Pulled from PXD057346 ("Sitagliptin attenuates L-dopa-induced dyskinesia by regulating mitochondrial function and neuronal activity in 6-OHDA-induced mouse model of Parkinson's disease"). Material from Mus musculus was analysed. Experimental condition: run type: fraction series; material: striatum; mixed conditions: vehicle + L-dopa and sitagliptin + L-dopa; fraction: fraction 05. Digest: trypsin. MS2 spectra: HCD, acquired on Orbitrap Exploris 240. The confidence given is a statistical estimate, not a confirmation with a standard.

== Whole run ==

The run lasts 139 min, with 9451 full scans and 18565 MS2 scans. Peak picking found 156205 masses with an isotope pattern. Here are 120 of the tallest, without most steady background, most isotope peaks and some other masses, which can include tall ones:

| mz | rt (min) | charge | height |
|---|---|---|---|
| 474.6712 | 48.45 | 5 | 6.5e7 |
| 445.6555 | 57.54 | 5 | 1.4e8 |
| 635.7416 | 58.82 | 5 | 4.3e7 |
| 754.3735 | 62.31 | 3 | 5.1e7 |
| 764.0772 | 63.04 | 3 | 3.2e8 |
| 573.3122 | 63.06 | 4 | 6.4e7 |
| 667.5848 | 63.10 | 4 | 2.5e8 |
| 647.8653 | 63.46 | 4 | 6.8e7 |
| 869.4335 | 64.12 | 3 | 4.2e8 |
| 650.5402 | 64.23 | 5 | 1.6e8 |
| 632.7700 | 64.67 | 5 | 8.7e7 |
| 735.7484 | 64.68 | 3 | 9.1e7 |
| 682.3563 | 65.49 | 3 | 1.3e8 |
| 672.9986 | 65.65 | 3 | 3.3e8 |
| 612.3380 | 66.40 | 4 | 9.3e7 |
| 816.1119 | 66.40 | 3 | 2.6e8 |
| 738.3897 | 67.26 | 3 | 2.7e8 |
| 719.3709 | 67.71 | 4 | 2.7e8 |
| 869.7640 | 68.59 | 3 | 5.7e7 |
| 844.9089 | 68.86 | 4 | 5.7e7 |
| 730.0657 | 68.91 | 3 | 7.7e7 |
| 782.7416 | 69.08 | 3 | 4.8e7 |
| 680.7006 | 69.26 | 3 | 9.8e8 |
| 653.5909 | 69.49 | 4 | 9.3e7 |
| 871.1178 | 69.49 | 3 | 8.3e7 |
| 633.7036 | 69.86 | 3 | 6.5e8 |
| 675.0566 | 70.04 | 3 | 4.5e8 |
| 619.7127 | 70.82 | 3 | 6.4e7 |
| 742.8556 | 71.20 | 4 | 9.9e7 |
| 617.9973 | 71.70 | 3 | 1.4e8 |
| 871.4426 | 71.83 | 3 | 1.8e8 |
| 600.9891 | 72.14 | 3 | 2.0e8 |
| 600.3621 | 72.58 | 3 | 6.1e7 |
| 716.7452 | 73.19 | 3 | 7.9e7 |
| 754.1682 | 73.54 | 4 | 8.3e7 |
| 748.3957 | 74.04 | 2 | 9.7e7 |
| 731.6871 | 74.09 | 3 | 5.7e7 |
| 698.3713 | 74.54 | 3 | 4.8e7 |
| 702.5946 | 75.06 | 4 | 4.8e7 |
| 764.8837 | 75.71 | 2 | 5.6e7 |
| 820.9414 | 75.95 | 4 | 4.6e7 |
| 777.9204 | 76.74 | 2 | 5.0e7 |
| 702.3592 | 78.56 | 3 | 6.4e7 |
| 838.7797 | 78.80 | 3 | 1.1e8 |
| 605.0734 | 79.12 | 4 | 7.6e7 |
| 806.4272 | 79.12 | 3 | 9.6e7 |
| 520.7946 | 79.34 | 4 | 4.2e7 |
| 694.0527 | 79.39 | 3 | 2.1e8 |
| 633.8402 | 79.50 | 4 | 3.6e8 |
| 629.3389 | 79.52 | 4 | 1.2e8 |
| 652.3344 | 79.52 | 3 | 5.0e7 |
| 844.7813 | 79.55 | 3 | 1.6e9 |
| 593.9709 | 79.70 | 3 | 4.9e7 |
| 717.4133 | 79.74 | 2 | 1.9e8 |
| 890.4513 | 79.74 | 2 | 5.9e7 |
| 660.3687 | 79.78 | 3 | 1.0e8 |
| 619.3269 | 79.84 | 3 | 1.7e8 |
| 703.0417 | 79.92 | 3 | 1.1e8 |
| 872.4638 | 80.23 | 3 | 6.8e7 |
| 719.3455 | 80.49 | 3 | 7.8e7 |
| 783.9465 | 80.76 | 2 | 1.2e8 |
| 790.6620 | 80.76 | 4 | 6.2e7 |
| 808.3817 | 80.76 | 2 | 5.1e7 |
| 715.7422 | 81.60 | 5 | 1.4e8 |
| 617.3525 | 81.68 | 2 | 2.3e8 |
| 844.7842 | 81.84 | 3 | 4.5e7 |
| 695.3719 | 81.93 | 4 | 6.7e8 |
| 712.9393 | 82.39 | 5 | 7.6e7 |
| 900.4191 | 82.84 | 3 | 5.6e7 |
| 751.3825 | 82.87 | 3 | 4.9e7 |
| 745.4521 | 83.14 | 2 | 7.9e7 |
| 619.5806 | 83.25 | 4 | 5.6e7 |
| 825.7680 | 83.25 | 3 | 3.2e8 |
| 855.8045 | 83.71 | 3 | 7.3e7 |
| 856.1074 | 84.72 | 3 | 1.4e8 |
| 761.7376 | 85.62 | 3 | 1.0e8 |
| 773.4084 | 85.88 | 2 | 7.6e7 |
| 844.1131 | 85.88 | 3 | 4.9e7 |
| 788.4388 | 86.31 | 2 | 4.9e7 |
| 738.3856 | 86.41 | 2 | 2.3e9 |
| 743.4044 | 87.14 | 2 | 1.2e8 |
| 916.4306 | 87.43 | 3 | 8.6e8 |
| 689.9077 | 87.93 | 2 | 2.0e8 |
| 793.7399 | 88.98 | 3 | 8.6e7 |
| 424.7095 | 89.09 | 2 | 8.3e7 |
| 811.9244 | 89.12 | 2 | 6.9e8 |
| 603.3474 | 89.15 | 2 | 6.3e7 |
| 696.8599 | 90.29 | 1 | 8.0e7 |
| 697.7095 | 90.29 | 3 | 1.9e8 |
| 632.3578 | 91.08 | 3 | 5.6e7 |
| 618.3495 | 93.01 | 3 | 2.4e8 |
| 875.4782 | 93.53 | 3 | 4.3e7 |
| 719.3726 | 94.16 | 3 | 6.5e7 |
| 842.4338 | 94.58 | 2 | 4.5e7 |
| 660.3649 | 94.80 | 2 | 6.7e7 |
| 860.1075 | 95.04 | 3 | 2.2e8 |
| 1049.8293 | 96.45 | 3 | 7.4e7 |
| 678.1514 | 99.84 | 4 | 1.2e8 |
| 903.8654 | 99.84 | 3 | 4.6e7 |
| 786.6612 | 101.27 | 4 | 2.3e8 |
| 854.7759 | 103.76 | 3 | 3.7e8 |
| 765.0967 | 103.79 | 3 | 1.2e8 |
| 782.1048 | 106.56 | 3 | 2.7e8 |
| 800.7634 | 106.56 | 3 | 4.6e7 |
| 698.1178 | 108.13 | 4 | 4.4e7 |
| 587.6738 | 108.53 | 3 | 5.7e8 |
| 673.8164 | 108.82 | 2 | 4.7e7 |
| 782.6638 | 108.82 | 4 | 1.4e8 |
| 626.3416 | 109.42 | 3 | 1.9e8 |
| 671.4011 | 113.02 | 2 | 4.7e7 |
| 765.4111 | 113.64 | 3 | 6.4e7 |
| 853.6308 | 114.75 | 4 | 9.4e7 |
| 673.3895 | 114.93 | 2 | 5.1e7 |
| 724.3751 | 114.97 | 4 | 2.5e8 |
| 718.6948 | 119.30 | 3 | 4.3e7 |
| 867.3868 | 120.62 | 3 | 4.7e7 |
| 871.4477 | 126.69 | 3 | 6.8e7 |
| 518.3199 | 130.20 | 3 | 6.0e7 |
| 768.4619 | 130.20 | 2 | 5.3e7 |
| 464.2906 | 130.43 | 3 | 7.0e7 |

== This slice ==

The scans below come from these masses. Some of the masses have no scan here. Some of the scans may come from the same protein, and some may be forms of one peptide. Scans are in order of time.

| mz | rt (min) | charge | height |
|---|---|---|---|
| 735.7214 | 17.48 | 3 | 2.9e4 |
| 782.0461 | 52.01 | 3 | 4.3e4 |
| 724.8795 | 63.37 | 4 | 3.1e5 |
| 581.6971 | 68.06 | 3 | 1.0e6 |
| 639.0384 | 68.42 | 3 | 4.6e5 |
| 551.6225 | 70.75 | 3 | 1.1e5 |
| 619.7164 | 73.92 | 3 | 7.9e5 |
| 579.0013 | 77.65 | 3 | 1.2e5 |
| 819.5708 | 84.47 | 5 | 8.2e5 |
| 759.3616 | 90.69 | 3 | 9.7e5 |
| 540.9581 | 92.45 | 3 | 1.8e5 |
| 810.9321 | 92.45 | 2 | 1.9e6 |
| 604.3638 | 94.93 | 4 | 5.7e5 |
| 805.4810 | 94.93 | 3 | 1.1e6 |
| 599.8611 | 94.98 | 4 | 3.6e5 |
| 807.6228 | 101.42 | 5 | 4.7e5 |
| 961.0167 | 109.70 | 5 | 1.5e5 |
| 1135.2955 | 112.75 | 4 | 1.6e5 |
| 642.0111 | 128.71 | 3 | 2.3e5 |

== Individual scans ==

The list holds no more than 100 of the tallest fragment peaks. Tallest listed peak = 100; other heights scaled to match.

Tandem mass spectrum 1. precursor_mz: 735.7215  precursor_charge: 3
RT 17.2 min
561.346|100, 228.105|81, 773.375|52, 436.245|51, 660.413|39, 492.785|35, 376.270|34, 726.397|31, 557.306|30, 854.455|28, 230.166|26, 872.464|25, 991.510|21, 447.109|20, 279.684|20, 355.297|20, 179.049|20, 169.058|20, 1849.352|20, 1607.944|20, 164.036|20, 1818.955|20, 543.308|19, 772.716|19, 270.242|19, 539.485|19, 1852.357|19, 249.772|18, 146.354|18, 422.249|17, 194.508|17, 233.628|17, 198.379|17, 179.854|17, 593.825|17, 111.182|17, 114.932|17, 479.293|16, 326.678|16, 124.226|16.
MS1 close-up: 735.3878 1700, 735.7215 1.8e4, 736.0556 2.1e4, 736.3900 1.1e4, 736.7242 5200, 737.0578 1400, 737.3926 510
Proposed sequence: [TMT6plex]-SRGNVQLETSEDVGQK[TMT6plex]
Probability: 0.90
From: Inositol-trisphosphate 3-kinase A (Itpka, Q8R071)
Labelled peaks: [(561.346, "y3"), (773.375, "b12++"), (436.245, "b6++"), (660.413, "y4"), (492.785, "b7++"), (376.270, "y1"), (726.397, "b5-NH3"), (557.306, "b8++"), (854.455, "b6-NH3"), (230.166, "whole tag"), (991.510, "y7")]

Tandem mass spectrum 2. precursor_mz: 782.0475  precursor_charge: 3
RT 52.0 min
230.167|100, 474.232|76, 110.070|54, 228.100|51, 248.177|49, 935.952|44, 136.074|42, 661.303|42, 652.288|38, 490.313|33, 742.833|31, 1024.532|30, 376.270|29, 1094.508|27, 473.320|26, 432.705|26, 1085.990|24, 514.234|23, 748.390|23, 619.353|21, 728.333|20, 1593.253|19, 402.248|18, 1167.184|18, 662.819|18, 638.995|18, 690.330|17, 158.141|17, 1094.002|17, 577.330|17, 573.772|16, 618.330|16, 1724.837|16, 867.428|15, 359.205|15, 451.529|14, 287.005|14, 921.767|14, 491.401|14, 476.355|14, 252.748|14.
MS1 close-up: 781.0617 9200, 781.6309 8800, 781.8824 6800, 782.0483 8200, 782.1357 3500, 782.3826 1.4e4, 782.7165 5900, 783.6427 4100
Proposed sequence: [TMT6plex]-EDHGRGYFEYIEENK[TMT6plex]
Probability: 0.99
From: Heterogeneous nuclear ribonucleoprotein U (Hnrnpu, Q8VEK3)
Labelled peaks: [(230.167, "whole tag"), (474.232, "b2"), (110.070, "Imm-H"), (935.952, "y13++"), (136.074, "Imm-Y"), (652.288, "b9-NH3++"), (490.313, "y2"), (1024.532, "y6"), (376.270, "y1"), (432.705, "b6-NH3++"), (514.234, "b7-NH3++"), (748.390, "y4"), (619.353, "y3"), (867.428, "y12++"), (359.205, "b1")]

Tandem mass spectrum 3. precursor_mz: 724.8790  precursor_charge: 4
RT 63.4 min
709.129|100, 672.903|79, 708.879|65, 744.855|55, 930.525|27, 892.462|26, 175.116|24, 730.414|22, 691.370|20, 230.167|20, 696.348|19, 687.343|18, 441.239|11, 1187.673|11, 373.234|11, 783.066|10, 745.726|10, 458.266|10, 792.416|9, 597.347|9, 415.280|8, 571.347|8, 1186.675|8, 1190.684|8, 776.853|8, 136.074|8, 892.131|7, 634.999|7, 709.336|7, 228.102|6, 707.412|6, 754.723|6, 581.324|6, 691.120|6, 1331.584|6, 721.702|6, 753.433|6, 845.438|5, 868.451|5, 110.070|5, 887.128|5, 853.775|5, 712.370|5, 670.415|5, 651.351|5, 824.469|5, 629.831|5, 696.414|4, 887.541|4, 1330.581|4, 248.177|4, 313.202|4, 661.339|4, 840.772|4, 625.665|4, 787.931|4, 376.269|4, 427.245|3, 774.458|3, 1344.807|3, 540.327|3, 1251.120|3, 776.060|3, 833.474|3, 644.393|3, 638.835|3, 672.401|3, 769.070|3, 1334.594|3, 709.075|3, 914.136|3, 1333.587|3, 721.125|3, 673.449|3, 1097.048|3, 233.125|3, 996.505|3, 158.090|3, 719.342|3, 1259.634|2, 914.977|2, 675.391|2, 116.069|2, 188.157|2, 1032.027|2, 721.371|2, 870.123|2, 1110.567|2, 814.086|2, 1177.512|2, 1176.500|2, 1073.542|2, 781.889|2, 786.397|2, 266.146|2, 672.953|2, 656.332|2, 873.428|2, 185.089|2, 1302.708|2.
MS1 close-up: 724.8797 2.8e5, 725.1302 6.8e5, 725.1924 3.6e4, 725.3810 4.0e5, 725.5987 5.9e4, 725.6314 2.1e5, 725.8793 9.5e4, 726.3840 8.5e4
Proposed sequence: [TMT6plex]-M[Oxidation]NLGVGAYRDDN[Deamidated]GK[TMT6plex]PYVLPSVR
Probability: 0.99
From: Aspartate aminotransferase, mitochondrial (Got2, P05202)
Labelled peaks: [(709.129, "parent-CH4SO++++ M+1"), (672.903, "y10++"), (708.879, "parent-CH4SO++++"), (930.525, "y8"), (175.116, "y1"), (730.414, "y11++"), (230.167, "whole tag"), (441.239, "y4-NH3"), (458.266, "y4"), (597.347, "b4-CH4SO"), (571.347, "y5"), (776.853, "b12++"), (136.074, "Imm-Y"), (753.433, "b6-CH4SO"), (845.438, "y13++"), (670.415, "y6"), (824.469, "b7-CH4SO"), (696.414, "b5-CH4SO"), (661.339, "b4"), (840.772, "y21+++"), (787.931, "y12++"), (427.245, "b2-CH4SO"), (1344.807, "y10"), (540.327, "b3-CH4SO"), (776.060, "b17+++"), (833.474, "y7"), (644.393, "y9++"), (996.505, "y15-NH3++"), (158.090, "y1-NH3"), (719.342, "b11++"), (1259.634, "b19-H2O++"), (914.977, "y14-NH3++"), (675.391, "internal GK[TMT6plex]PY"), (1032.027, "y16-NH3++"), (656.332, "b14+++")]

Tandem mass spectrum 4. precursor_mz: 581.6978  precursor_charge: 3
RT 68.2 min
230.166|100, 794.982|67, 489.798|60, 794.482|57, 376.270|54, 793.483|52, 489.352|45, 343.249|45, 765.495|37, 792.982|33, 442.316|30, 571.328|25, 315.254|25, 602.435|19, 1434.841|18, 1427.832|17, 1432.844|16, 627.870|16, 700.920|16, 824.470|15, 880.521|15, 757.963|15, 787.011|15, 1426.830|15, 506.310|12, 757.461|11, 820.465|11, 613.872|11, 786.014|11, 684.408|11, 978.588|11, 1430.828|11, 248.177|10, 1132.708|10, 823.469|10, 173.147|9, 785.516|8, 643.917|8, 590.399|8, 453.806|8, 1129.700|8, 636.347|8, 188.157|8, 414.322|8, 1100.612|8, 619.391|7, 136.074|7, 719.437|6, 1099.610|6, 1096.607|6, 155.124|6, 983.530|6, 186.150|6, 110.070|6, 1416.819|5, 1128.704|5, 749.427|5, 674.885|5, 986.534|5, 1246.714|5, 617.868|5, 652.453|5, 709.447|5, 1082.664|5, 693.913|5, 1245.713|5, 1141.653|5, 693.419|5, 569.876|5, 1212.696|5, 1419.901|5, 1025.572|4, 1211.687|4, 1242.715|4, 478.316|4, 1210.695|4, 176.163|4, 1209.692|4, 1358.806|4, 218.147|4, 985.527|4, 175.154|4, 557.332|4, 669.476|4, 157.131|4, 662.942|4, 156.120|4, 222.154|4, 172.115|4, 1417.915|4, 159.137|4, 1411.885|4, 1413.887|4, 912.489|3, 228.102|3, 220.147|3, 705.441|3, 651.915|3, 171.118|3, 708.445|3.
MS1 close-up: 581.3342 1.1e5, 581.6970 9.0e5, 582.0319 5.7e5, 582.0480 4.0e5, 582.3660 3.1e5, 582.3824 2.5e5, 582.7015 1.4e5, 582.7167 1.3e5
Proposed sequence: [TMT6plex]-LYK[TMT6plex]DYLLK[TMT6plex]
Probability: 0.99
From: Metabotropic glutamate receptor 3 (Grm3, Q9QYS2)
Labelled peaks: [(230.166, "whole tag"), (489.798, "b4++"), (376.270, "y1"), (489.352, "y2"), (343.249, "b1"), (765.495, "y4"), (571.328, "b5++"), (315.254, "a1"), (602.435, "y3"), (627.870, "b6++"), (700.920, "y7++"), (880.521, "y5"), (506.310, "b2"), (684.408, "b7++"), (978.588, "b4"), (636.347, "internal YK[TMT6plex]D"), (619.391, "y6++"), (136.074, "Imm-Y"), (749.427, "internal K[TMT6plex]DYL"), (1141.653, "b5"), (478.316, "a2")]

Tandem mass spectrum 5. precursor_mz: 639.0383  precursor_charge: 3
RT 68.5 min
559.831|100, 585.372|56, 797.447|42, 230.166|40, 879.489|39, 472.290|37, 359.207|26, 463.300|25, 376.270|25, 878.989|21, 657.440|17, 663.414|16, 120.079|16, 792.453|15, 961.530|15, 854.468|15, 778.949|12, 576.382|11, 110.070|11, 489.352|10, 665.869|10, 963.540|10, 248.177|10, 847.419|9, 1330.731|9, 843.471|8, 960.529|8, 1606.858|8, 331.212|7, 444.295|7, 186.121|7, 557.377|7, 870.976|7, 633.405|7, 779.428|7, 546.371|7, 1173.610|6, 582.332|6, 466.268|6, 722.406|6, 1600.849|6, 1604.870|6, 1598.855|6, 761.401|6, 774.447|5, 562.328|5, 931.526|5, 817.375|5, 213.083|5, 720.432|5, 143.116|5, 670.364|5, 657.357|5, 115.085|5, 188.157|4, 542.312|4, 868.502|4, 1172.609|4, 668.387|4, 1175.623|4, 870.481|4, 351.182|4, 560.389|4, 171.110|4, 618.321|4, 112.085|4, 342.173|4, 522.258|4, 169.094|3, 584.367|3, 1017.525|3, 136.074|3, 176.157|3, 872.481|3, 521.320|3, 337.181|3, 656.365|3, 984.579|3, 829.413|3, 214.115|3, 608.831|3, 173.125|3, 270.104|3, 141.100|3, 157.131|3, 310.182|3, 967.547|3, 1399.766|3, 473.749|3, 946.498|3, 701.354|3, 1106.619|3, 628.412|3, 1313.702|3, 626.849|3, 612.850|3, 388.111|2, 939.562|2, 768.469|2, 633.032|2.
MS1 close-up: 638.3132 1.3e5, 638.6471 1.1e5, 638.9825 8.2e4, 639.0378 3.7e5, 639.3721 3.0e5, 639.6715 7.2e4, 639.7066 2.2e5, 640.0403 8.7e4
Proposed sequence: [TMT6plex]-ELLPN[Deamidated]GLRESISK[TMT6plex]
Probability: 0.99
From: Importin-9 (Ipo9, Q91YE6)
Labelled peaks: [(559.831, "y8++"), (585.372, "b3"), (797.447, "b5"), (230.166, "whole tag"), (472.290, "b2"), (359.207, "b1"), (463.300, "y2"), (376.270, "y1"), (663.414, "y4"), (792.453, "y5"), (854.468, "b6"), (778.949, "y12++"), (576.382, "y3"), (665.869, "y10++"), (1330.731, "y10"), (331.212, "a1"), (444.295, "a2"), (557.377, "a3"), (466.268, "y6-NH3++"), (722.406, "y11++"), (774.447, "y5-H2O"), (562.328, "b8++"), (931.526, "y6-NH3"), (213.083, "internal PN[Deamidated]"), (143.116, "internal GL-CO"), (670.364, "b10++"), (657.357, "y10-NH3++"), (171.110, "internal GL"), (112.085, "Imm-R-NH3"), (608.831, "y9-NH3++"), (270.104, "internal PN[Deamidated]G"), (967.547, "b7"), (1106.619, "b8-NH3"), (1313.702, "y10-NH3"), (626.849, "b9++"), (939.562, "a7"), (633.032, "parent-H2O+++")]

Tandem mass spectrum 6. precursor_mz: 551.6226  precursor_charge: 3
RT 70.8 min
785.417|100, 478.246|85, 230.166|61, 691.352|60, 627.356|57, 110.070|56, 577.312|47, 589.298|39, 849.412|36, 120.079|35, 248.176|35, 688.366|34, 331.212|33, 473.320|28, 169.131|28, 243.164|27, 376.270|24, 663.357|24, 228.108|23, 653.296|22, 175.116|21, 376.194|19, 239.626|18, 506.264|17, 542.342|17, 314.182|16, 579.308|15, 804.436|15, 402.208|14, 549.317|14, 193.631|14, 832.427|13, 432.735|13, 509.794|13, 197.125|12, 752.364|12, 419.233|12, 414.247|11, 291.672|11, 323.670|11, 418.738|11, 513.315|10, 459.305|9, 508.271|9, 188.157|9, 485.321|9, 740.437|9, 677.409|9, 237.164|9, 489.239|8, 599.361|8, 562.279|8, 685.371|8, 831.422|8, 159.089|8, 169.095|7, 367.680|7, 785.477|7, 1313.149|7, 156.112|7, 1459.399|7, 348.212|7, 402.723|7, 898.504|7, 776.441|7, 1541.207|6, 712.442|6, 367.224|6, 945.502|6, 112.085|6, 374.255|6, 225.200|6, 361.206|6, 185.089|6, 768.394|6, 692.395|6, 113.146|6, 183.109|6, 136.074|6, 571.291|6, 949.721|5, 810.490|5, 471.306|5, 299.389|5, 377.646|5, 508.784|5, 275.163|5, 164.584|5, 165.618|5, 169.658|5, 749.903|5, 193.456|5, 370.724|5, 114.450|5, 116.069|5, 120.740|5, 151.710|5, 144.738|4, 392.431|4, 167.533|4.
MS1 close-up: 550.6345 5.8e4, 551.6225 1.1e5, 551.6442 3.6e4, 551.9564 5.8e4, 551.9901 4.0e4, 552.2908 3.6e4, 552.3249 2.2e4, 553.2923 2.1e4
Proposed sequence: [TMT6plex]-TM[Oxidation]VNLPVM[Oxidation]SPFR
Probability: 0.99
From: Inositol-trisphosphate 3-kinase A (Itpka, Q8R071)
Labelled peaks: [(785.417, "y7-CH4SO"), (478.246, "b2"), (230.166, "whole tag"), (691.352, "b4"), (627.356, "b4-CH4SO"), (577.312, "b3"), (589.298, "y5-CH4SO"), (849.412, "y7"), (120.079, "Imm-F"), (688.366, "y6-CH4SO"), (331.212, "b1"), (663.357, "a4"), (653.296, "y5"), (175.116, "y1"), (506.264, "y4"), (804.436, "b5"), (402.208, "y3-NH3"), (549.317, "a3"), (752.364, "y6"), (419.233, "y3"), (414.247, "b2-CH4SO"), (513.315, "b3-CH4SO"), (740.437, "b5-CH4SO"), (489.239, "y4-NH3"), (367.680, "y6-H2O++"), (898.504, "y8-CH4SO"), (776.441, "a5"), (112.085, "Imm-R-NH3")]

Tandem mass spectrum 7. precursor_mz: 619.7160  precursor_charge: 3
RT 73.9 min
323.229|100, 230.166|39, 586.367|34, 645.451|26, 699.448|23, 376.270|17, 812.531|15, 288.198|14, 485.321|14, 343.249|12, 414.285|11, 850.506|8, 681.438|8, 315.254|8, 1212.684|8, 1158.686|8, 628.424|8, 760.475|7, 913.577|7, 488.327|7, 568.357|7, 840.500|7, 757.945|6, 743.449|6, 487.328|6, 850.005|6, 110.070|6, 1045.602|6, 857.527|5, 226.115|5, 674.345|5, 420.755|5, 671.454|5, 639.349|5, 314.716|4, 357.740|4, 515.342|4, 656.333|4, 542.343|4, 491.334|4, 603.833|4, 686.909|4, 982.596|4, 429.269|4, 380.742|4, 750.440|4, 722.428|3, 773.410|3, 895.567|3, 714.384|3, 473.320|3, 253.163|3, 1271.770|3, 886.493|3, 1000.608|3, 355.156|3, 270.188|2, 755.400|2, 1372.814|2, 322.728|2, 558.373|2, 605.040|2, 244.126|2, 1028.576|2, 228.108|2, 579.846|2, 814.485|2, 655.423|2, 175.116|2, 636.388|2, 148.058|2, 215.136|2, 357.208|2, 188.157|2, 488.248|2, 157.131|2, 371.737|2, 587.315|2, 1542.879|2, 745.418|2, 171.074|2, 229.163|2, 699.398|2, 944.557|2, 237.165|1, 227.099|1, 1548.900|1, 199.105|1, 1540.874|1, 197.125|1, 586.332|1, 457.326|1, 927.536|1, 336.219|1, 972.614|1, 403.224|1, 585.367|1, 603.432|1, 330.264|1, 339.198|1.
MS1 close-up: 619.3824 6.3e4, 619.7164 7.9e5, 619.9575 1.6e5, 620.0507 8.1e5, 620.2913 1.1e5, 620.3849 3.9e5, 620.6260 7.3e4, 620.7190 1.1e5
Proposed sequence: [TMT6plex]-IAATILTSPDLRK[TMT6plex]
Probability: 0.99
From: Aspartate aminotransferase, mitochondrial (Got2, P05202)
Labelled peaks: [(323.229, "y3++"), (230.166, "whole tag"), (586.367, "b4"), (645.451, "y3"), (699.448, "b5"), (376.270, "y1"), (812.531, "b6"), (485.321, "b3"), (343.249, "b1"), (414.285, "b2"), (681.438, "b5-H2O"), (315.254, "a1"), (1212.684, "b10"), (1158.686, "y8"), (628.424, "y3-NH3"), (760.475, "y4"), (913.577, "b7"), (568.357, "b4-H2O"), (840.500, "y5-NH3"), (757.945, "y12++"), (743.449, "y4-NH3"), (1045.602, "y7"), (857.527, "y5"), (226.115, "internal AAT-H2O"), (420.755, "y5-NH3++"), (671.454, "a5"), (314.716, "y3-NH3++"), (515.342, "y2-NH3"), (686.909, "y10++"), (982.596, "b8-H2O"), (429.269, "y5++"), (380.742, "y4++"), (722.428, "y11++"), (895.567, "b7-H2O"), (1271.770, "y9"), (1000.608, "b8"), (270.188, "internal LR"), (1372.814, "y10"), (558.373, "a4"), (244.126, "internal AAT"), (1028.576, "y7-NH3"), (579.846, "y8++"), (636.388, "y9++"), (215.136, "internal TI"), (357.208, "internal AATI"), (371.737, "y4-H2O++"), (944.557, "y6"), (197.125, "internal TI-H2O"), (457.326, "a3"), (927.536, "y6-NH3"), (972.614, "a8")]

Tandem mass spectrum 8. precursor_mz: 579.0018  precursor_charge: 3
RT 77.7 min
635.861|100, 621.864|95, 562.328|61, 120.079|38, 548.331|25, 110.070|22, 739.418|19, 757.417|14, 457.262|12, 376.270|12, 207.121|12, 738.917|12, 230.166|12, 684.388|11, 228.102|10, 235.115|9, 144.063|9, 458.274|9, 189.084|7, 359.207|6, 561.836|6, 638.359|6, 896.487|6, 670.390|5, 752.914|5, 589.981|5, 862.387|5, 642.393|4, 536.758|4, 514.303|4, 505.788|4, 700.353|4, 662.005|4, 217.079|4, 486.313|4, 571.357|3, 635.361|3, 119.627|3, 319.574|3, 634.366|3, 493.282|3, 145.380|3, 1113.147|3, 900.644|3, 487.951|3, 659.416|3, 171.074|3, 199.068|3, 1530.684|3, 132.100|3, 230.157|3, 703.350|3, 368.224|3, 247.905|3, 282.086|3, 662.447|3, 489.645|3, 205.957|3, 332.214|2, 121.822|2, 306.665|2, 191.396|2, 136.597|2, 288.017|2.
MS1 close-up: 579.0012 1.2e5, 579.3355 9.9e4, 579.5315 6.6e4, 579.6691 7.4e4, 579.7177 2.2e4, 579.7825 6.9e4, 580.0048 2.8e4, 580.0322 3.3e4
Proposed sequence: [TMT6plex]-EVLADRPLFPHVL
Probability: 0.99
From: Heterogeneous nuclear ribonucleoprotein U (Hnrnpu, Q8VEK3)
Labelled peaks: [(635.861, "b9++"), (562.328, "b8++"), (120.079, "Imm-F"), (110.070, "Imm-H"), (757.417, "b5"), (457.262, "b6++"), (207.121, "internal PH-CO"), (230.166, "whole tag"), (684.388, "b10++"), (235.115, "internal PH"), (458.274, "b2"), (359.207, "b1"), (896.487, "b6-NH3"), (752.914, "b11++"), (642.393, "b4"), (514.303, "internal RPLF"), (505.788, "b7++"), (571.357, "b3"), (132.100, "y1"), (368.224, "y3")]

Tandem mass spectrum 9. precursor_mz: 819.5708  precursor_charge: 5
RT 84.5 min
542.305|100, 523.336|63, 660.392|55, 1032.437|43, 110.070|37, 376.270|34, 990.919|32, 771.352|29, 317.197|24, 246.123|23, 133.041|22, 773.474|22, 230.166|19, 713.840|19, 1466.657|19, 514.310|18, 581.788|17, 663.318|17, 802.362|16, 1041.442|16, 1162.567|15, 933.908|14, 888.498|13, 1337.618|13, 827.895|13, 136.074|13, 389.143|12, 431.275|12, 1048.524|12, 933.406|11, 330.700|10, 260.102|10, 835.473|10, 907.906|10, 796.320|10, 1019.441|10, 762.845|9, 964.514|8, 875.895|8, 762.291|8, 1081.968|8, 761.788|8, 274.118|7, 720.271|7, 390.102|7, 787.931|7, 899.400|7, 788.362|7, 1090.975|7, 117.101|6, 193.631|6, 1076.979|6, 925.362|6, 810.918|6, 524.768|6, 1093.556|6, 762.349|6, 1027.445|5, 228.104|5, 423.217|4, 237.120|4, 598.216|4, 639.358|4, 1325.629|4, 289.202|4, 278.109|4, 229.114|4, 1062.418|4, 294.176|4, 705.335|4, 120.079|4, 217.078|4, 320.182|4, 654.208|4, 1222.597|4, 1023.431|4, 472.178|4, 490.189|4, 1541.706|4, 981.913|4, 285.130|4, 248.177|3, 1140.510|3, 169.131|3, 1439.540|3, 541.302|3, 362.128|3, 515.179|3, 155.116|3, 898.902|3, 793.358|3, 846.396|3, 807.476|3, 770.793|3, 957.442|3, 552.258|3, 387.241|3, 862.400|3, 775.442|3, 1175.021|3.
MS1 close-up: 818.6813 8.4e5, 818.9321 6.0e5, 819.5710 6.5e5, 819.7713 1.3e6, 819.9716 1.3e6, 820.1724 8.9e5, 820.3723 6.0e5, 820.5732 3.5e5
Proposed sequence: [TMT6plex]-SPQPPVEEEDEHFDDTVVC[Carbamidomethyl]LDTYNC[Carbamidomethyl]DLHFK[TMT6plex]
Probability: 0.99
From: Heterogeneous nuclear ribonucleoprotein U (Hnrnpu, Q8VEK3)
Labelled peaks: [(542.305, "b3"), (523.336, "y2"), (660.392, "y3"), (1032.437, "b16-H2O++"), (110.070, "Imm-H"), (376.270, "y1"), (990.919, "b15++"), (771.352, "y10++"), (317.197, "b1"), (246.123, "internal C[Carbamidomethyl]L-CO"), (133.041, "Imm-C(cam)"), (773.474, "y4"), (230.166, "whole tag"), (713.840, "y9++"), (1466.657, "b11"), (514.310, "a3"), (581.788, "y7++"), (663.318, "y8++"), (802.362, "b12++"), (1041.442, "b16++"), (1162.567, "y7"), (933.908, "b14++ M+1"), (888.498, "y5"), (1337.618, "b10"), (827.895, "y11++"), (136.074, "Imm-Y"), (389.143, "internal C[Carbamidomethyl]LD"), (1048.524, "y6"), (933.406, "b14++"), (330.700, "y3++"), (260.102, "internal VC[Carbamidomethyl]"), (835.473, "b6"), (907.906, "y12++"), (762.845, "y10-NH3++"), (964.514, "b7"), (875.895, "b13++"), (1081.968, "b17-H2O++"), (274.118, "internal C[Carbamidomethyl]L"), (390.102, "internal NC[Carbamidomethyl]D"), (899.400, "y12-NH3++"), (1090.975, "b17++"), (524.768, "y6++"), (1093.556, "b8"), (762.349, "y10-H2O++"), (423.217, "internal PPVE"), (639.358, "b4"), (1325.629, "y8"), (289.202, "a1"), (278.109, "internal YN"), (229.114, "internal VE"), (294.176, "internal PPV"), (705.335, "y15+++"), (120.079, "Imm-F"), (217.078, "internal DT"), (1222.597, "b9"), (490.189, "internal C[Carbamidomethyl]LDT"), (1541.706, "y10"), (981.913, "b15-H2O++"), (285.130, "internal HF"), (1140.510, "b18++"), (515.179, "internal HFDD"), (898.902, "y12-H2O++"), (793.358, "b12-H2O++"), (807.476, "a6"), (957.442, "y13++"), (552.258, "internal PPVEE"), (387.241, "y4++")]

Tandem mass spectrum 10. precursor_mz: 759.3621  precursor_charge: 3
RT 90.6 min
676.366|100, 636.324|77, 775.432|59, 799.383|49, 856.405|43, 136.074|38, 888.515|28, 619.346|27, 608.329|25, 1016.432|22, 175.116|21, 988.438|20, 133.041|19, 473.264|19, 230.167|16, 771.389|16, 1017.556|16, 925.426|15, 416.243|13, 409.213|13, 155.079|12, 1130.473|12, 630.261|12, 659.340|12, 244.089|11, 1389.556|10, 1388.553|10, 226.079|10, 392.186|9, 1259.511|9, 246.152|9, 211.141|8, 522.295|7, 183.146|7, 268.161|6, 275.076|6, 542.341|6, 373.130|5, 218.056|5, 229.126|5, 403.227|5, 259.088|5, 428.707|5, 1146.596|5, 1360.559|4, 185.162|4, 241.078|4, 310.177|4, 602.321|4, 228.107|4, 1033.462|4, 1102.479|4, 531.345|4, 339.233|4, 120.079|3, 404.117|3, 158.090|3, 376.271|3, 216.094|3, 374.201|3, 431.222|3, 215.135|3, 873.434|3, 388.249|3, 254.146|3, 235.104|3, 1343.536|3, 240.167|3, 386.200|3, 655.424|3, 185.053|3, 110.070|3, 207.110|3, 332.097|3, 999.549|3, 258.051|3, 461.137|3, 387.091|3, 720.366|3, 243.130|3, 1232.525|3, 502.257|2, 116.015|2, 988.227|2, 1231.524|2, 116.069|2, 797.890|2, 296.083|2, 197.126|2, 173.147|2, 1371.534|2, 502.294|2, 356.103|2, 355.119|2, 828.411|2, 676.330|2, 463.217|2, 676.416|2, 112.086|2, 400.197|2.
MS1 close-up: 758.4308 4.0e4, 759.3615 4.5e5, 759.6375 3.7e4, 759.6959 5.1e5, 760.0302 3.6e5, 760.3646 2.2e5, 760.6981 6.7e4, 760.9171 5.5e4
Proposed sequence: [TMT6plex]-WGYYGC[Carbamidomethyl]NEELVGPLYAR
Probability: 0.99
From: Contactin-associated protein 1 (Cntnap1, O54991)
Labelled peaks: [(676.366, "y6"), (636.324, "b3"), (775.432, "y7"), (799.383, "b4"), (856.405, "b5"), (136.074, "Imm-Y"), (888.515, "y8"), (619.346, "y5"), (608.329, "a3"), (1016.432, "b6"), (175.116, "y1"), (988.438, "a6"), (133.041, "Imm-C(cam)"), (473.264, "b2"), (230.167, "whole tag"), (771.389, "a4"), (1017.556, "y9"), (416.243, "b1"), (409.213, "y3"), (155.079, "internal GP"), (1130.473, "b7"), (659.340, "y6-NH3"), (244.089, "internal NE"), (1389.556, "b9 M+1"), (1388.553, "b9"), (226.079, "internal NE-H2O"), (392.186, "y3-NH3"), (1259.511, "b8"), (246.152, "y2"), (211.141, "internal PL"), (522.295, "y4"), (183.146, "internal PL-CO"), (268.161, "internal GPL"), (275.076, "internal C[Carbamidomethyl]N"), (373.130, "internal NEE"), (218.056, "internal GC[Carbamidomethyl]"), (229.126, "y2-NH3"), (259.088, "internal EE"), (1146.596, "y10"), (1360.559, "a9"), (241.078, "internal EE-H2O"), (310.177, "y5++"), (602.321, "y5-NH3"), (1102.479, "a7"), (404.117, "internal C[Carbamidomethyl]NE"), (158.090, "y1-NH3"), (216.094, "internal NE-CO"), (374.201, "internal PLY"), (431.222, "internal GPLY"), (215.135, "internal EL-CO"), (388.249, "a1"), (254.146, "internal VGP"), (235.104, "internal YA"), (207.110, "internal YA-CO"), (332.097, "internal GC[Carbamidomethyl]N"), (999.549, "y9-H2O"), (461.137, "internal GC[Carbamidomethyl]NE"), (243.130, "internal EL"), (1232.525, "a8 M+1"), (1231.524, "a8"), (1371.534, "b9-NH3"), (355.119, "internal NEE-H2O"), (828.411, "a5"), (112.086, "Imm-R-NH3")]

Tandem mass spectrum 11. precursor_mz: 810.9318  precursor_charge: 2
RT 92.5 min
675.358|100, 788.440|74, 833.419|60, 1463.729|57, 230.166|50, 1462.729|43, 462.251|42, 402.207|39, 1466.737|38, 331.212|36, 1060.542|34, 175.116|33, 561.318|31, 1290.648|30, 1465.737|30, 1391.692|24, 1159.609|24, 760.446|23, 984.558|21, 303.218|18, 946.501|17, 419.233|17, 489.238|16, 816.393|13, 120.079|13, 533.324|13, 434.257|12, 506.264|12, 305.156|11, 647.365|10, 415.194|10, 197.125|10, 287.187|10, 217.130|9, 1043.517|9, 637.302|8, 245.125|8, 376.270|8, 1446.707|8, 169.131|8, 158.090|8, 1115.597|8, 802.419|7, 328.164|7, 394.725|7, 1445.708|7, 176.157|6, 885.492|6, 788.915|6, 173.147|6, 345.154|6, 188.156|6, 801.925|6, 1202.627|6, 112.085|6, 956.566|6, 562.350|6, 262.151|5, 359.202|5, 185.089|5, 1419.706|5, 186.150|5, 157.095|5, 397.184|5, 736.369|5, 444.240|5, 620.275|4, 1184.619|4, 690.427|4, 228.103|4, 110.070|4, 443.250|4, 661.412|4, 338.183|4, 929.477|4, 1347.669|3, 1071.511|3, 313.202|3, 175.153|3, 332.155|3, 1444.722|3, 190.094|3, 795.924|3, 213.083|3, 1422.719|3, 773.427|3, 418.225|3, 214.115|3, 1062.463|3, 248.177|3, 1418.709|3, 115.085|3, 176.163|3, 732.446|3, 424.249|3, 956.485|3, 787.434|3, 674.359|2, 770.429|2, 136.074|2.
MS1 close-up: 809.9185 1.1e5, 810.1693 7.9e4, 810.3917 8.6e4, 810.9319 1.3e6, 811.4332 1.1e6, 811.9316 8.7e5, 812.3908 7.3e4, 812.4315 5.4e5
Relative to scan 6, the neutral mass is about 32.00 Da lighter. Recurring here: that scan's b1, y1, y3 and y4.
Proposed sequence: [TMT6plex]-TMVNLPVMSPFR
Probability: 0.99
From: Inositol-trisphosphate 3-kinase A (Itpka, Q8R071)
Labelled peaks: [(675.358, "b4"), (788.440, "b5"), (833.419, "y7"), (230.166, "whole tag"), (462.251, "b2"), (402.207, "y3-NH3"), (331.212, "b1"), (1060.542, "y9"), (175.116, "y1"), (561.318, "b3"), (1290.648, "y11"), (1159.609, "y10"), (760.446, "a5"), (984.558, "b7"), (303.218, "a1"), (946.501, "y8"), (419.233, "y3"), (489.238, "y4-NH3"), (816.393, "y7-NH3"), (120.079, "Imm-F"), (533.324, "a3"), (434.257, "a2"), (506.264, "y4"), (305.156, "y2-NH3"), (647.365, "a4"), (415.194, "internal PVMS"), (197.125, "internal PV"), (217.130, "internal PF-CO"), (1043.517, "y9-NH3"), (637.302, "y5"), (245.125, "internal PF"), (169.131, "internal PV-CO"), (158.090, "y1-NH3"), (1115.597, "b8"), (802.419, "parent-NH3++"), (328.164, "internal PVM"), (885.492, "b6"), (345.154, "internal MVN"), (801.925, "parent-H2O++"), (1202.627, "b9"), (112.085, "Imm-R-NH3"), (956.566, "a7"), (185.089, "internal SP"), (157.095, "internal SP-CO"), (736.369, "y6"), (444.240, "b2-H2O"), (620.275, "y5-NH3"), (1184.619, "b9-H2O"), (929.477, "y8-NH3"), (332.155, "internal SPF"), (214.115, "internal VN"), (424.249, "internal VNLP"), (770.429, "b5-H2O")]

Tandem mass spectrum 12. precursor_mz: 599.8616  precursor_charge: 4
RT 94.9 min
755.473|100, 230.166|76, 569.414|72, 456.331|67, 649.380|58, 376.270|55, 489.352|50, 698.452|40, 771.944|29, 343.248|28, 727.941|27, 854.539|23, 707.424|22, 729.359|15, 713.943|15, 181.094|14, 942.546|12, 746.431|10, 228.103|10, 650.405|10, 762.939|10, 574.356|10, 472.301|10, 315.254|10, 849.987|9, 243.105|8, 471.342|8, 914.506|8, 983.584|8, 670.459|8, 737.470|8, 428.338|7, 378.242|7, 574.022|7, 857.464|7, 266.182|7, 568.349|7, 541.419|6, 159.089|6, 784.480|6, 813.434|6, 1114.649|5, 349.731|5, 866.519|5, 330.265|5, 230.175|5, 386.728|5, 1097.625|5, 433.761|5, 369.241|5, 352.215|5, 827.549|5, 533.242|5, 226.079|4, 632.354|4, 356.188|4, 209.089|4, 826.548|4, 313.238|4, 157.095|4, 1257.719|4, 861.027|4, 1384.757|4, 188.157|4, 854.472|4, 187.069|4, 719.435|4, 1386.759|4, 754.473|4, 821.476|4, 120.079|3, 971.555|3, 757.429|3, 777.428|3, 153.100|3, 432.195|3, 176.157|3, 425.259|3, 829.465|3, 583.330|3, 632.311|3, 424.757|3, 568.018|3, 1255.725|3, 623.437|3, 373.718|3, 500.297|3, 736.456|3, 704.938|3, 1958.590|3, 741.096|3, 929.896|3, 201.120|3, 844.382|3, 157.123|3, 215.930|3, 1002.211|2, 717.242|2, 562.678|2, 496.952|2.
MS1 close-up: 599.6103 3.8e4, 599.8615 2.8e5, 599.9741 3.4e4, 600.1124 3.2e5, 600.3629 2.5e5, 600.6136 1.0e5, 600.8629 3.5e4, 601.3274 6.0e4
Proposed sequence: [TMT6plex]-LLLEGVENK[TMT6plex]LT[Dehydrated]PC[Carbamidomethyl]LK[TMT6plex]
Probability: 0.90
From: Long-chain-fatty-acid--CoA ligase 1 (Acsl1, P41216)
Labelled peaks: [(755.473, "b5"), (230.166, "whole tag"), (569.414, "b3"), (456.331, "b2"), (649.380, "y3"), (376.270, "y1"), (489.352, "y2"), (698.452, "b4"), (771.944, "y9++"), (343.248, "b1"), (727.941, "b9++"), (854.539, "b6"), (707.424, "y8++"), (181.094, "internal T[Dehydrated]P"), (942.546, "y6"), (746.431, "y4"), (650.405, "y7++"), (762.939, "y9-H2O++"), (472.301, "internal NK[TMT6plex]"), (315.254, "a1"), (849.987, "y11++"), (471.342, "y2-H2O"), (914.506, "y12++"), (983.584, "b7"), (670.459, "a4"), (737.470, "b5-H2O"), (428.338, "a2"), (541.419, "a3"), (784.480, "b10++"), (1097.625, "b8"), (827.549, "a6 M+1"), (632.354, "y3-NH3"), (826.548, "a6"), (157.095, "internal GV"), (187.069, "internal EG"), (821.476, "y10++"), (153.100, "internal T[Dehydrated]P-CO"), (829.465, "y5"), (373.718, "y4++")]

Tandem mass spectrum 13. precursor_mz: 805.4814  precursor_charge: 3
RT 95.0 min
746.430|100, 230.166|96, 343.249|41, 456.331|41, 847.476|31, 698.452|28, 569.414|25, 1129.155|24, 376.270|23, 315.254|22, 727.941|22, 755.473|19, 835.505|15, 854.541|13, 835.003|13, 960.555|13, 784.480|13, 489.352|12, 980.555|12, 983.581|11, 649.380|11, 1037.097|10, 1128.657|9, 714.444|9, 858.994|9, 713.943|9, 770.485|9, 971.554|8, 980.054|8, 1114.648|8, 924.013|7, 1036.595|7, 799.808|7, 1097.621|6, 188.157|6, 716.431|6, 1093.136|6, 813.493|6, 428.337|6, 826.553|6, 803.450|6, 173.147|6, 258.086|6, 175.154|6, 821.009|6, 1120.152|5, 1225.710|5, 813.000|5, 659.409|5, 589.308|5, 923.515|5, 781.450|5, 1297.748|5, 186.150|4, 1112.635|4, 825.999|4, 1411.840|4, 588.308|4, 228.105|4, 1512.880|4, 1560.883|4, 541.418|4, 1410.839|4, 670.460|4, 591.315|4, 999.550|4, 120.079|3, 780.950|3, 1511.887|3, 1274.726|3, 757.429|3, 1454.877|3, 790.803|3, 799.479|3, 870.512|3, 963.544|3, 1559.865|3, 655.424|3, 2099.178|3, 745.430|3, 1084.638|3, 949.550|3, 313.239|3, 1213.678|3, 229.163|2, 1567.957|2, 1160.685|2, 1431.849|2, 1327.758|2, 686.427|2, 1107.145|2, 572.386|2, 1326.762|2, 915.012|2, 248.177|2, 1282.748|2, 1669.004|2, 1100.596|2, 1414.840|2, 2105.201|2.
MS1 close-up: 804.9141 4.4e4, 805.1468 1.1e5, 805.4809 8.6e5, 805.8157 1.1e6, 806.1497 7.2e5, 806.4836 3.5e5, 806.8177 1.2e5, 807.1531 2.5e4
Against scan 12, this peptide measures about 18.01 Da heavier. Shared peaks include that scan's b7, b8, b9++, b10++, y1, y2, y3 and y4. Shifted by that mass, divided by the ion's charge: that scan's y5 to 847.476, y6 to 960.555, y7++ to 659.409, y8++ to 716.431, y9++ to 780.950.
Proposed sequence: [TMT6plex]-LLLEGVENK[TMT6plex]LTPC[Carbamidomethyl]LK[TMT6plex]
Probability: 0.99
From: Long-chain-fatty-acid--CoA ligase 1 (Acsl1, P41216)
Labelled peaks: [(746.430, "y4"), (230.166, "whole tag"), (343.249, "b1"), (456.331, "b2"), (847.476, "y5"), (698.452, "b4"), (569.414, "b3"), (376.270, "y1"), (315.254, "a1"), (727.941, "b9++"), (755.473, "b5"), (835.505, "b11++ M+1"), (854.541, "b6"), (835.003, "b11++"), (960.555, "y6"), (784.480, "b10++"), (489.352, "y2"), (980.555, "y13++ M+1"), (983.581, "b7"), (649.380, "y3"), (1037.097, "y14++ M+1"), (858.994, "y11++"), (980.054, "y13++"), (924.013, "y12++ M+1"), (1036.595, "y14++"), (799.808, "parent-NH3+++"), (1097.621, "b8"), (716.431, "y8++"), (428.337, "a2"), (258.086, "internal PC[Carbamidomethyl]"), (659.409, "y7++"), (923.515, "y12++"), (781.450, "y9++ M+1"), (825.999, "b11-H2O++"), (1560.883, "y9"), (541.418, "a3"), (670.460, "a4"), (780.950, "y9++"), (1454.877, "b9"), (799.479, "parent-H2O+++"), (963.544, "b13++"), (1567.957, "b10"), (1431.849, "y8"), (686.427, "internal NK[TMT6plex]LT"), (572.386, "internal K[TMT6plex]LT"), (1669.004, "b11")]

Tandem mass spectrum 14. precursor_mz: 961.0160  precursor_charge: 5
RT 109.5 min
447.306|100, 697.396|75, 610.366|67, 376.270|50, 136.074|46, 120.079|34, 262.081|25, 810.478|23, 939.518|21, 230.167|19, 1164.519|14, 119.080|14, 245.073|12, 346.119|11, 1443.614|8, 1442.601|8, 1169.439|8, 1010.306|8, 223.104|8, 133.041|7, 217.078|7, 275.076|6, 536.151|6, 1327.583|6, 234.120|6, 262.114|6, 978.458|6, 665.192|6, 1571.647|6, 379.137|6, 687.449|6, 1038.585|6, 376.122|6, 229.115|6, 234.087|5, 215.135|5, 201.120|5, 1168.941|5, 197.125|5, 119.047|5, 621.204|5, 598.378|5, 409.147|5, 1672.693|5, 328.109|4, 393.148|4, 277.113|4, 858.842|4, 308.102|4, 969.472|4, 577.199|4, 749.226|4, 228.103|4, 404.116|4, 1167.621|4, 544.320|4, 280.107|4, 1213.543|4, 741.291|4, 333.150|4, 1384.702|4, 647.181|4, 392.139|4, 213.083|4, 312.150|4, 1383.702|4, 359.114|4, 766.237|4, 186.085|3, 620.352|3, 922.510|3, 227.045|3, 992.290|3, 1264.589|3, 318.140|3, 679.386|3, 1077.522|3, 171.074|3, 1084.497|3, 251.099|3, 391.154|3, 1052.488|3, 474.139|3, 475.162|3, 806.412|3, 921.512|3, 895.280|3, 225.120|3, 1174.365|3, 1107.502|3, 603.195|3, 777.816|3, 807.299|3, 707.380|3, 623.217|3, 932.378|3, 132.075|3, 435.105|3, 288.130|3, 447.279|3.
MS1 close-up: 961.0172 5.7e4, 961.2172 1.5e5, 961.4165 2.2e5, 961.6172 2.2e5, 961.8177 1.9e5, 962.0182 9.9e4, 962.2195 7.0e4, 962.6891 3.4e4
Proposed sequence: TC[Carbamidomethyl]NC[Carbamidomethyl]ETEDYGEK[TMT6plex]FDENDVITC[Carbamidomethyl]FANFETDEVELSYAK[TMT6plex]
Probability: 0.99
From: Heterogeneous nuclear ribonucleoprotein U (Hnrnpu, Q8VEK3)
Labelled peaks: [(447.306, "y2"), (697.396, "y4"), (610.366, "y3"), (376.270, "y1"), (136.074, "Imm-Y"), (120.079, "Imm-F"), (262.081, "b2"), (810.478, "y5"), (939.518, "y6"), (230.167, "whole tag"), (245.073, "internal ED"), (346.119, "internal TED"), (1169.439, "b17++ M+1"), (1010.306, "b8"), (223.104, "internal SY-CO"), (133.041, "Imm-C(cam)"), (217.078, "internal TD"), (275.076, "internal C[Carbamidomethyl]N"), (536.151, "b4"), (234.120, "internal NF-CO"), (262.114, "internal NF"), (665.192, "b5"), (379.137, "internal C[Carbamidomethyl]FA"), (1038.585, "y7"), (376.122, "b3"), (229.115, "internal EV"), (234.087, "a2"), (215.135, "internal IT"), (201.120, "internal LS"), (1168.941, "b17++"), (197.125, "internal IT-H2O"), (409.147, "internal TC[Carbamidomethyl]F"), (328.109, "internal TED-H2O"), (277.113, "internal FE"), (858.842, "b12++"), (308.102, "internal C[Carbamidomethyl]F"), (404.116, "internal NC[Carbamidomethyl]E"), (1167.621, "y8"), (544.320, "internal GEK[TMT6plex]"), (280.107, "internal C[Carbamidomethyl]F-CO"), (333.150, "internal FAN"), (1384.702, "y10 M+1"), (647.181, "b5-H2O"), (392.139, "internal FDE"), (1383.702, "y10"), (359.114, "internal DEN"), (766.237, "b6"), (186.085, "internal AN"), (620.352, "internal K[TMT6plex]FD"), (992.290, "b8-H2O"), (1264.589, "y28+++"), (679.386, "y4-H2O"), (251.099, "internal SY"), (391.154, "internal NFE"), (474.139, "internal DEND"), (475.162, "internal ETED"), (921.512, "y6-H2O"), (895.280, "b7"), (707.380, "internal YGEK[TMT6plex]"), (932.378, "b13++"), (435.105, "internal C[Carbamidomethyl]NC[Carbamidomethyl]")]

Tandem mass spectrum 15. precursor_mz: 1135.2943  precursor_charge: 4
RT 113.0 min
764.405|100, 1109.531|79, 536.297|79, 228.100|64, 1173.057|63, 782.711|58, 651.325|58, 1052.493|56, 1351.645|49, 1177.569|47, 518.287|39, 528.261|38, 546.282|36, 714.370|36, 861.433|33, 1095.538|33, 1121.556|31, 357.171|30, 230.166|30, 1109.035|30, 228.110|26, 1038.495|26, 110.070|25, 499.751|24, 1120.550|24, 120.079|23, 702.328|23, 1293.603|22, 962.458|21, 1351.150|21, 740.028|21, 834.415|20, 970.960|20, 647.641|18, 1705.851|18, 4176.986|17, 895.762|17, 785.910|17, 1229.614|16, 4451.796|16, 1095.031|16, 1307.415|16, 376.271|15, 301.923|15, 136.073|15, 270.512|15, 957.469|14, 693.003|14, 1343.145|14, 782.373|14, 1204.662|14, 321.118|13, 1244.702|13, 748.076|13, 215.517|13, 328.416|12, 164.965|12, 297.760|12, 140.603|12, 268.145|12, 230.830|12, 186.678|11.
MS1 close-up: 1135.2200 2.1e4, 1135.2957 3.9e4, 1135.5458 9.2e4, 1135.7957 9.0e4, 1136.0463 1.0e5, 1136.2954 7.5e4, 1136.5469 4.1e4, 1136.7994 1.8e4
Proposed sequence: [TMT6plex]-GC[Carbamidomethyl]VPAFHGIVERDGESYLQLQDLLDGFDGPC[Carbamidomethyl]VLDC[Carbamidomethyl]K[TMT6plex]
Probability: 0.99
From: Inositol-trisphosphate 3-kinase A (Itpka, Q8R071)
Labelled peaks: [(764.405, "y4"), (1109.531, "b18++ M+1"), (536.297, "y2"), (1173.057, "b19++"), (651.325, "y3"), (1052.493, "b17++"), (1351.645, "b22++ M+1"), (1177.569, "y8"), (518.287, "a3"), (528.261, "b8++"), (546.282, "b3"), (714.370, "b5"), (861.433, "b6"), (1121.556, "y7 M+1"), (357.171, "internal LQD"), (230.166, "whole tag"), (1109.035, "b18++"), (110.070, "Imm-H"), (499.751, "b7++"), (1120.550, "y7"), (120.079, "Imm-F"), (962.458, "b16-NH3++"), (1351.150, "b22++"), (834.415, "b13++"), (970.960, "b16++"), (647.641, "b16+++"), (1229.614, "b20++"), (376.271, "y1"), (136.073, "Imm-Y"), (1343.145, "y21++"), (782.373, "b19+++")]

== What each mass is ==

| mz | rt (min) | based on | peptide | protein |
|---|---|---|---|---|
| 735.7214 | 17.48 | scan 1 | [TMT6plex]-SRGNVQLETSEDVGQK[TMT6plex] | Itpka |
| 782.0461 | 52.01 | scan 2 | [TMT6plex]-EDHGRGYFEYIEENK[TMT6plex] | Hnrnpu |
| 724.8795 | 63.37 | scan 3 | [TMT6plex]-M[Oxidation]NLGVGAYRDDN[Deamidated]GK[TMT6plex]PYVLPSVR | Got2 |
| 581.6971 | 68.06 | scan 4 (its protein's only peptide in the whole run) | [TMT6plex]-LYK[TMT6plex]DYLLK[TMT6plex] | Grm3 (rests on one peptide) |
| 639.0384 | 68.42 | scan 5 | [TMT6plex]-ELLPN[Deamidated]GLRESISK[TMT6plex] | Ipo9 |
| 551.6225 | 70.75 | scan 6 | [TMT6plex]-TM[Oxidation]VNLPVM[Oxidation]SPFR | Itpka |
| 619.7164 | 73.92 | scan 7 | [TMT6plex]-IAATILTSPDLRK[TMT6plex] | Got2 |
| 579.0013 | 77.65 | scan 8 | [TMT6plex]-EVLADRPLFPHVL | Hnrnpu |
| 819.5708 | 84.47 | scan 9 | [TMT6plex]-SPQPPVEEEDEHFDDTVVC[Carbamidomethyl]LDTYNC[Carbamidomethyl]DLHFK[TMT6plex] | Hnrnpu |
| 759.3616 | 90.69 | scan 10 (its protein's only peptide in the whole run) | [TMT6plex]-WGYYGC[Carbamidomethyl]NEELVGPLYAR | Cntnap1 (rests on one peptide) |
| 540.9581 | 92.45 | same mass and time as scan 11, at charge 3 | [TMT6plex]-TMVNLPVMSPFR | Itpka |
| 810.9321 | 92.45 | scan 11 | [TMT6plex]-TMVNLPVMSPFR | Itpka |
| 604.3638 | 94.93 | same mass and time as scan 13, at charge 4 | [TMT6plex]-LLLEGVENK[TMT6plex]LTPC[Carbamidomethyl]LK[TMT6plex] | Acsl1 |
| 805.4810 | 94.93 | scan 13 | [TMT6plex]-LLLEGVENK[TMT6plex]LTPC[Carbamidomethyl]LK[TMT6plex] | Acsl1 |
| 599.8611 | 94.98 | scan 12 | [TMT6plex]-LLLEGVENK[TMT6plex]LT[Dehydrated]PC[Carbamidomethyl]LK[TMT6plex] | Acsl1 |
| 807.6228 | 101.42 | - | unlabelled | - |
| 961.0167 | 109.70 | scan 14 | TC[Carbamidomethyl]NC[Carbamidomethyl]ETEDYGEK[TMT6plex]FDENDVITC[Carbamidomethyl]FANFETDEVELSYAK[TMT6plex] | Hnrnpu |
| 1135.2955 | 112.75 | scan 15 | [TMT6plex]-GC[Carbamidomethyl]VPAFHGIVERDGESYLQLQDLLDGFDGPC[Carbamidomethyl]VLDC[Carbamidomethyl]K[TMT6plex] | Itpka |
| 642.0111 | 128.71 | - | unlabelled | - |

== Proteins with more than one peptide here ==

- Scans 1, 6, 11 and 15: 3 peptides of Inositol-trisphosphate 3-kinase A (Itpka, Q8R071). These scans cover residues 147-162, 170-181 and 227-262 of its 459 residues.
- Scans 2, 8, 9 and 14: 4 peptides of Heterogeneous nuclear ribonucleoprotein U (Hnrnpu, Q8VEK3). These scans cover residues 227-241, 247-276, 364-399 and 413-425 of its 800 residues.
- Scans 3 and 7: 2 peptides of Aspartate aminotransferase, mitochondrial (Got2, P05202). These scans cover residues 60-81 and 326-338 of its 430 residues.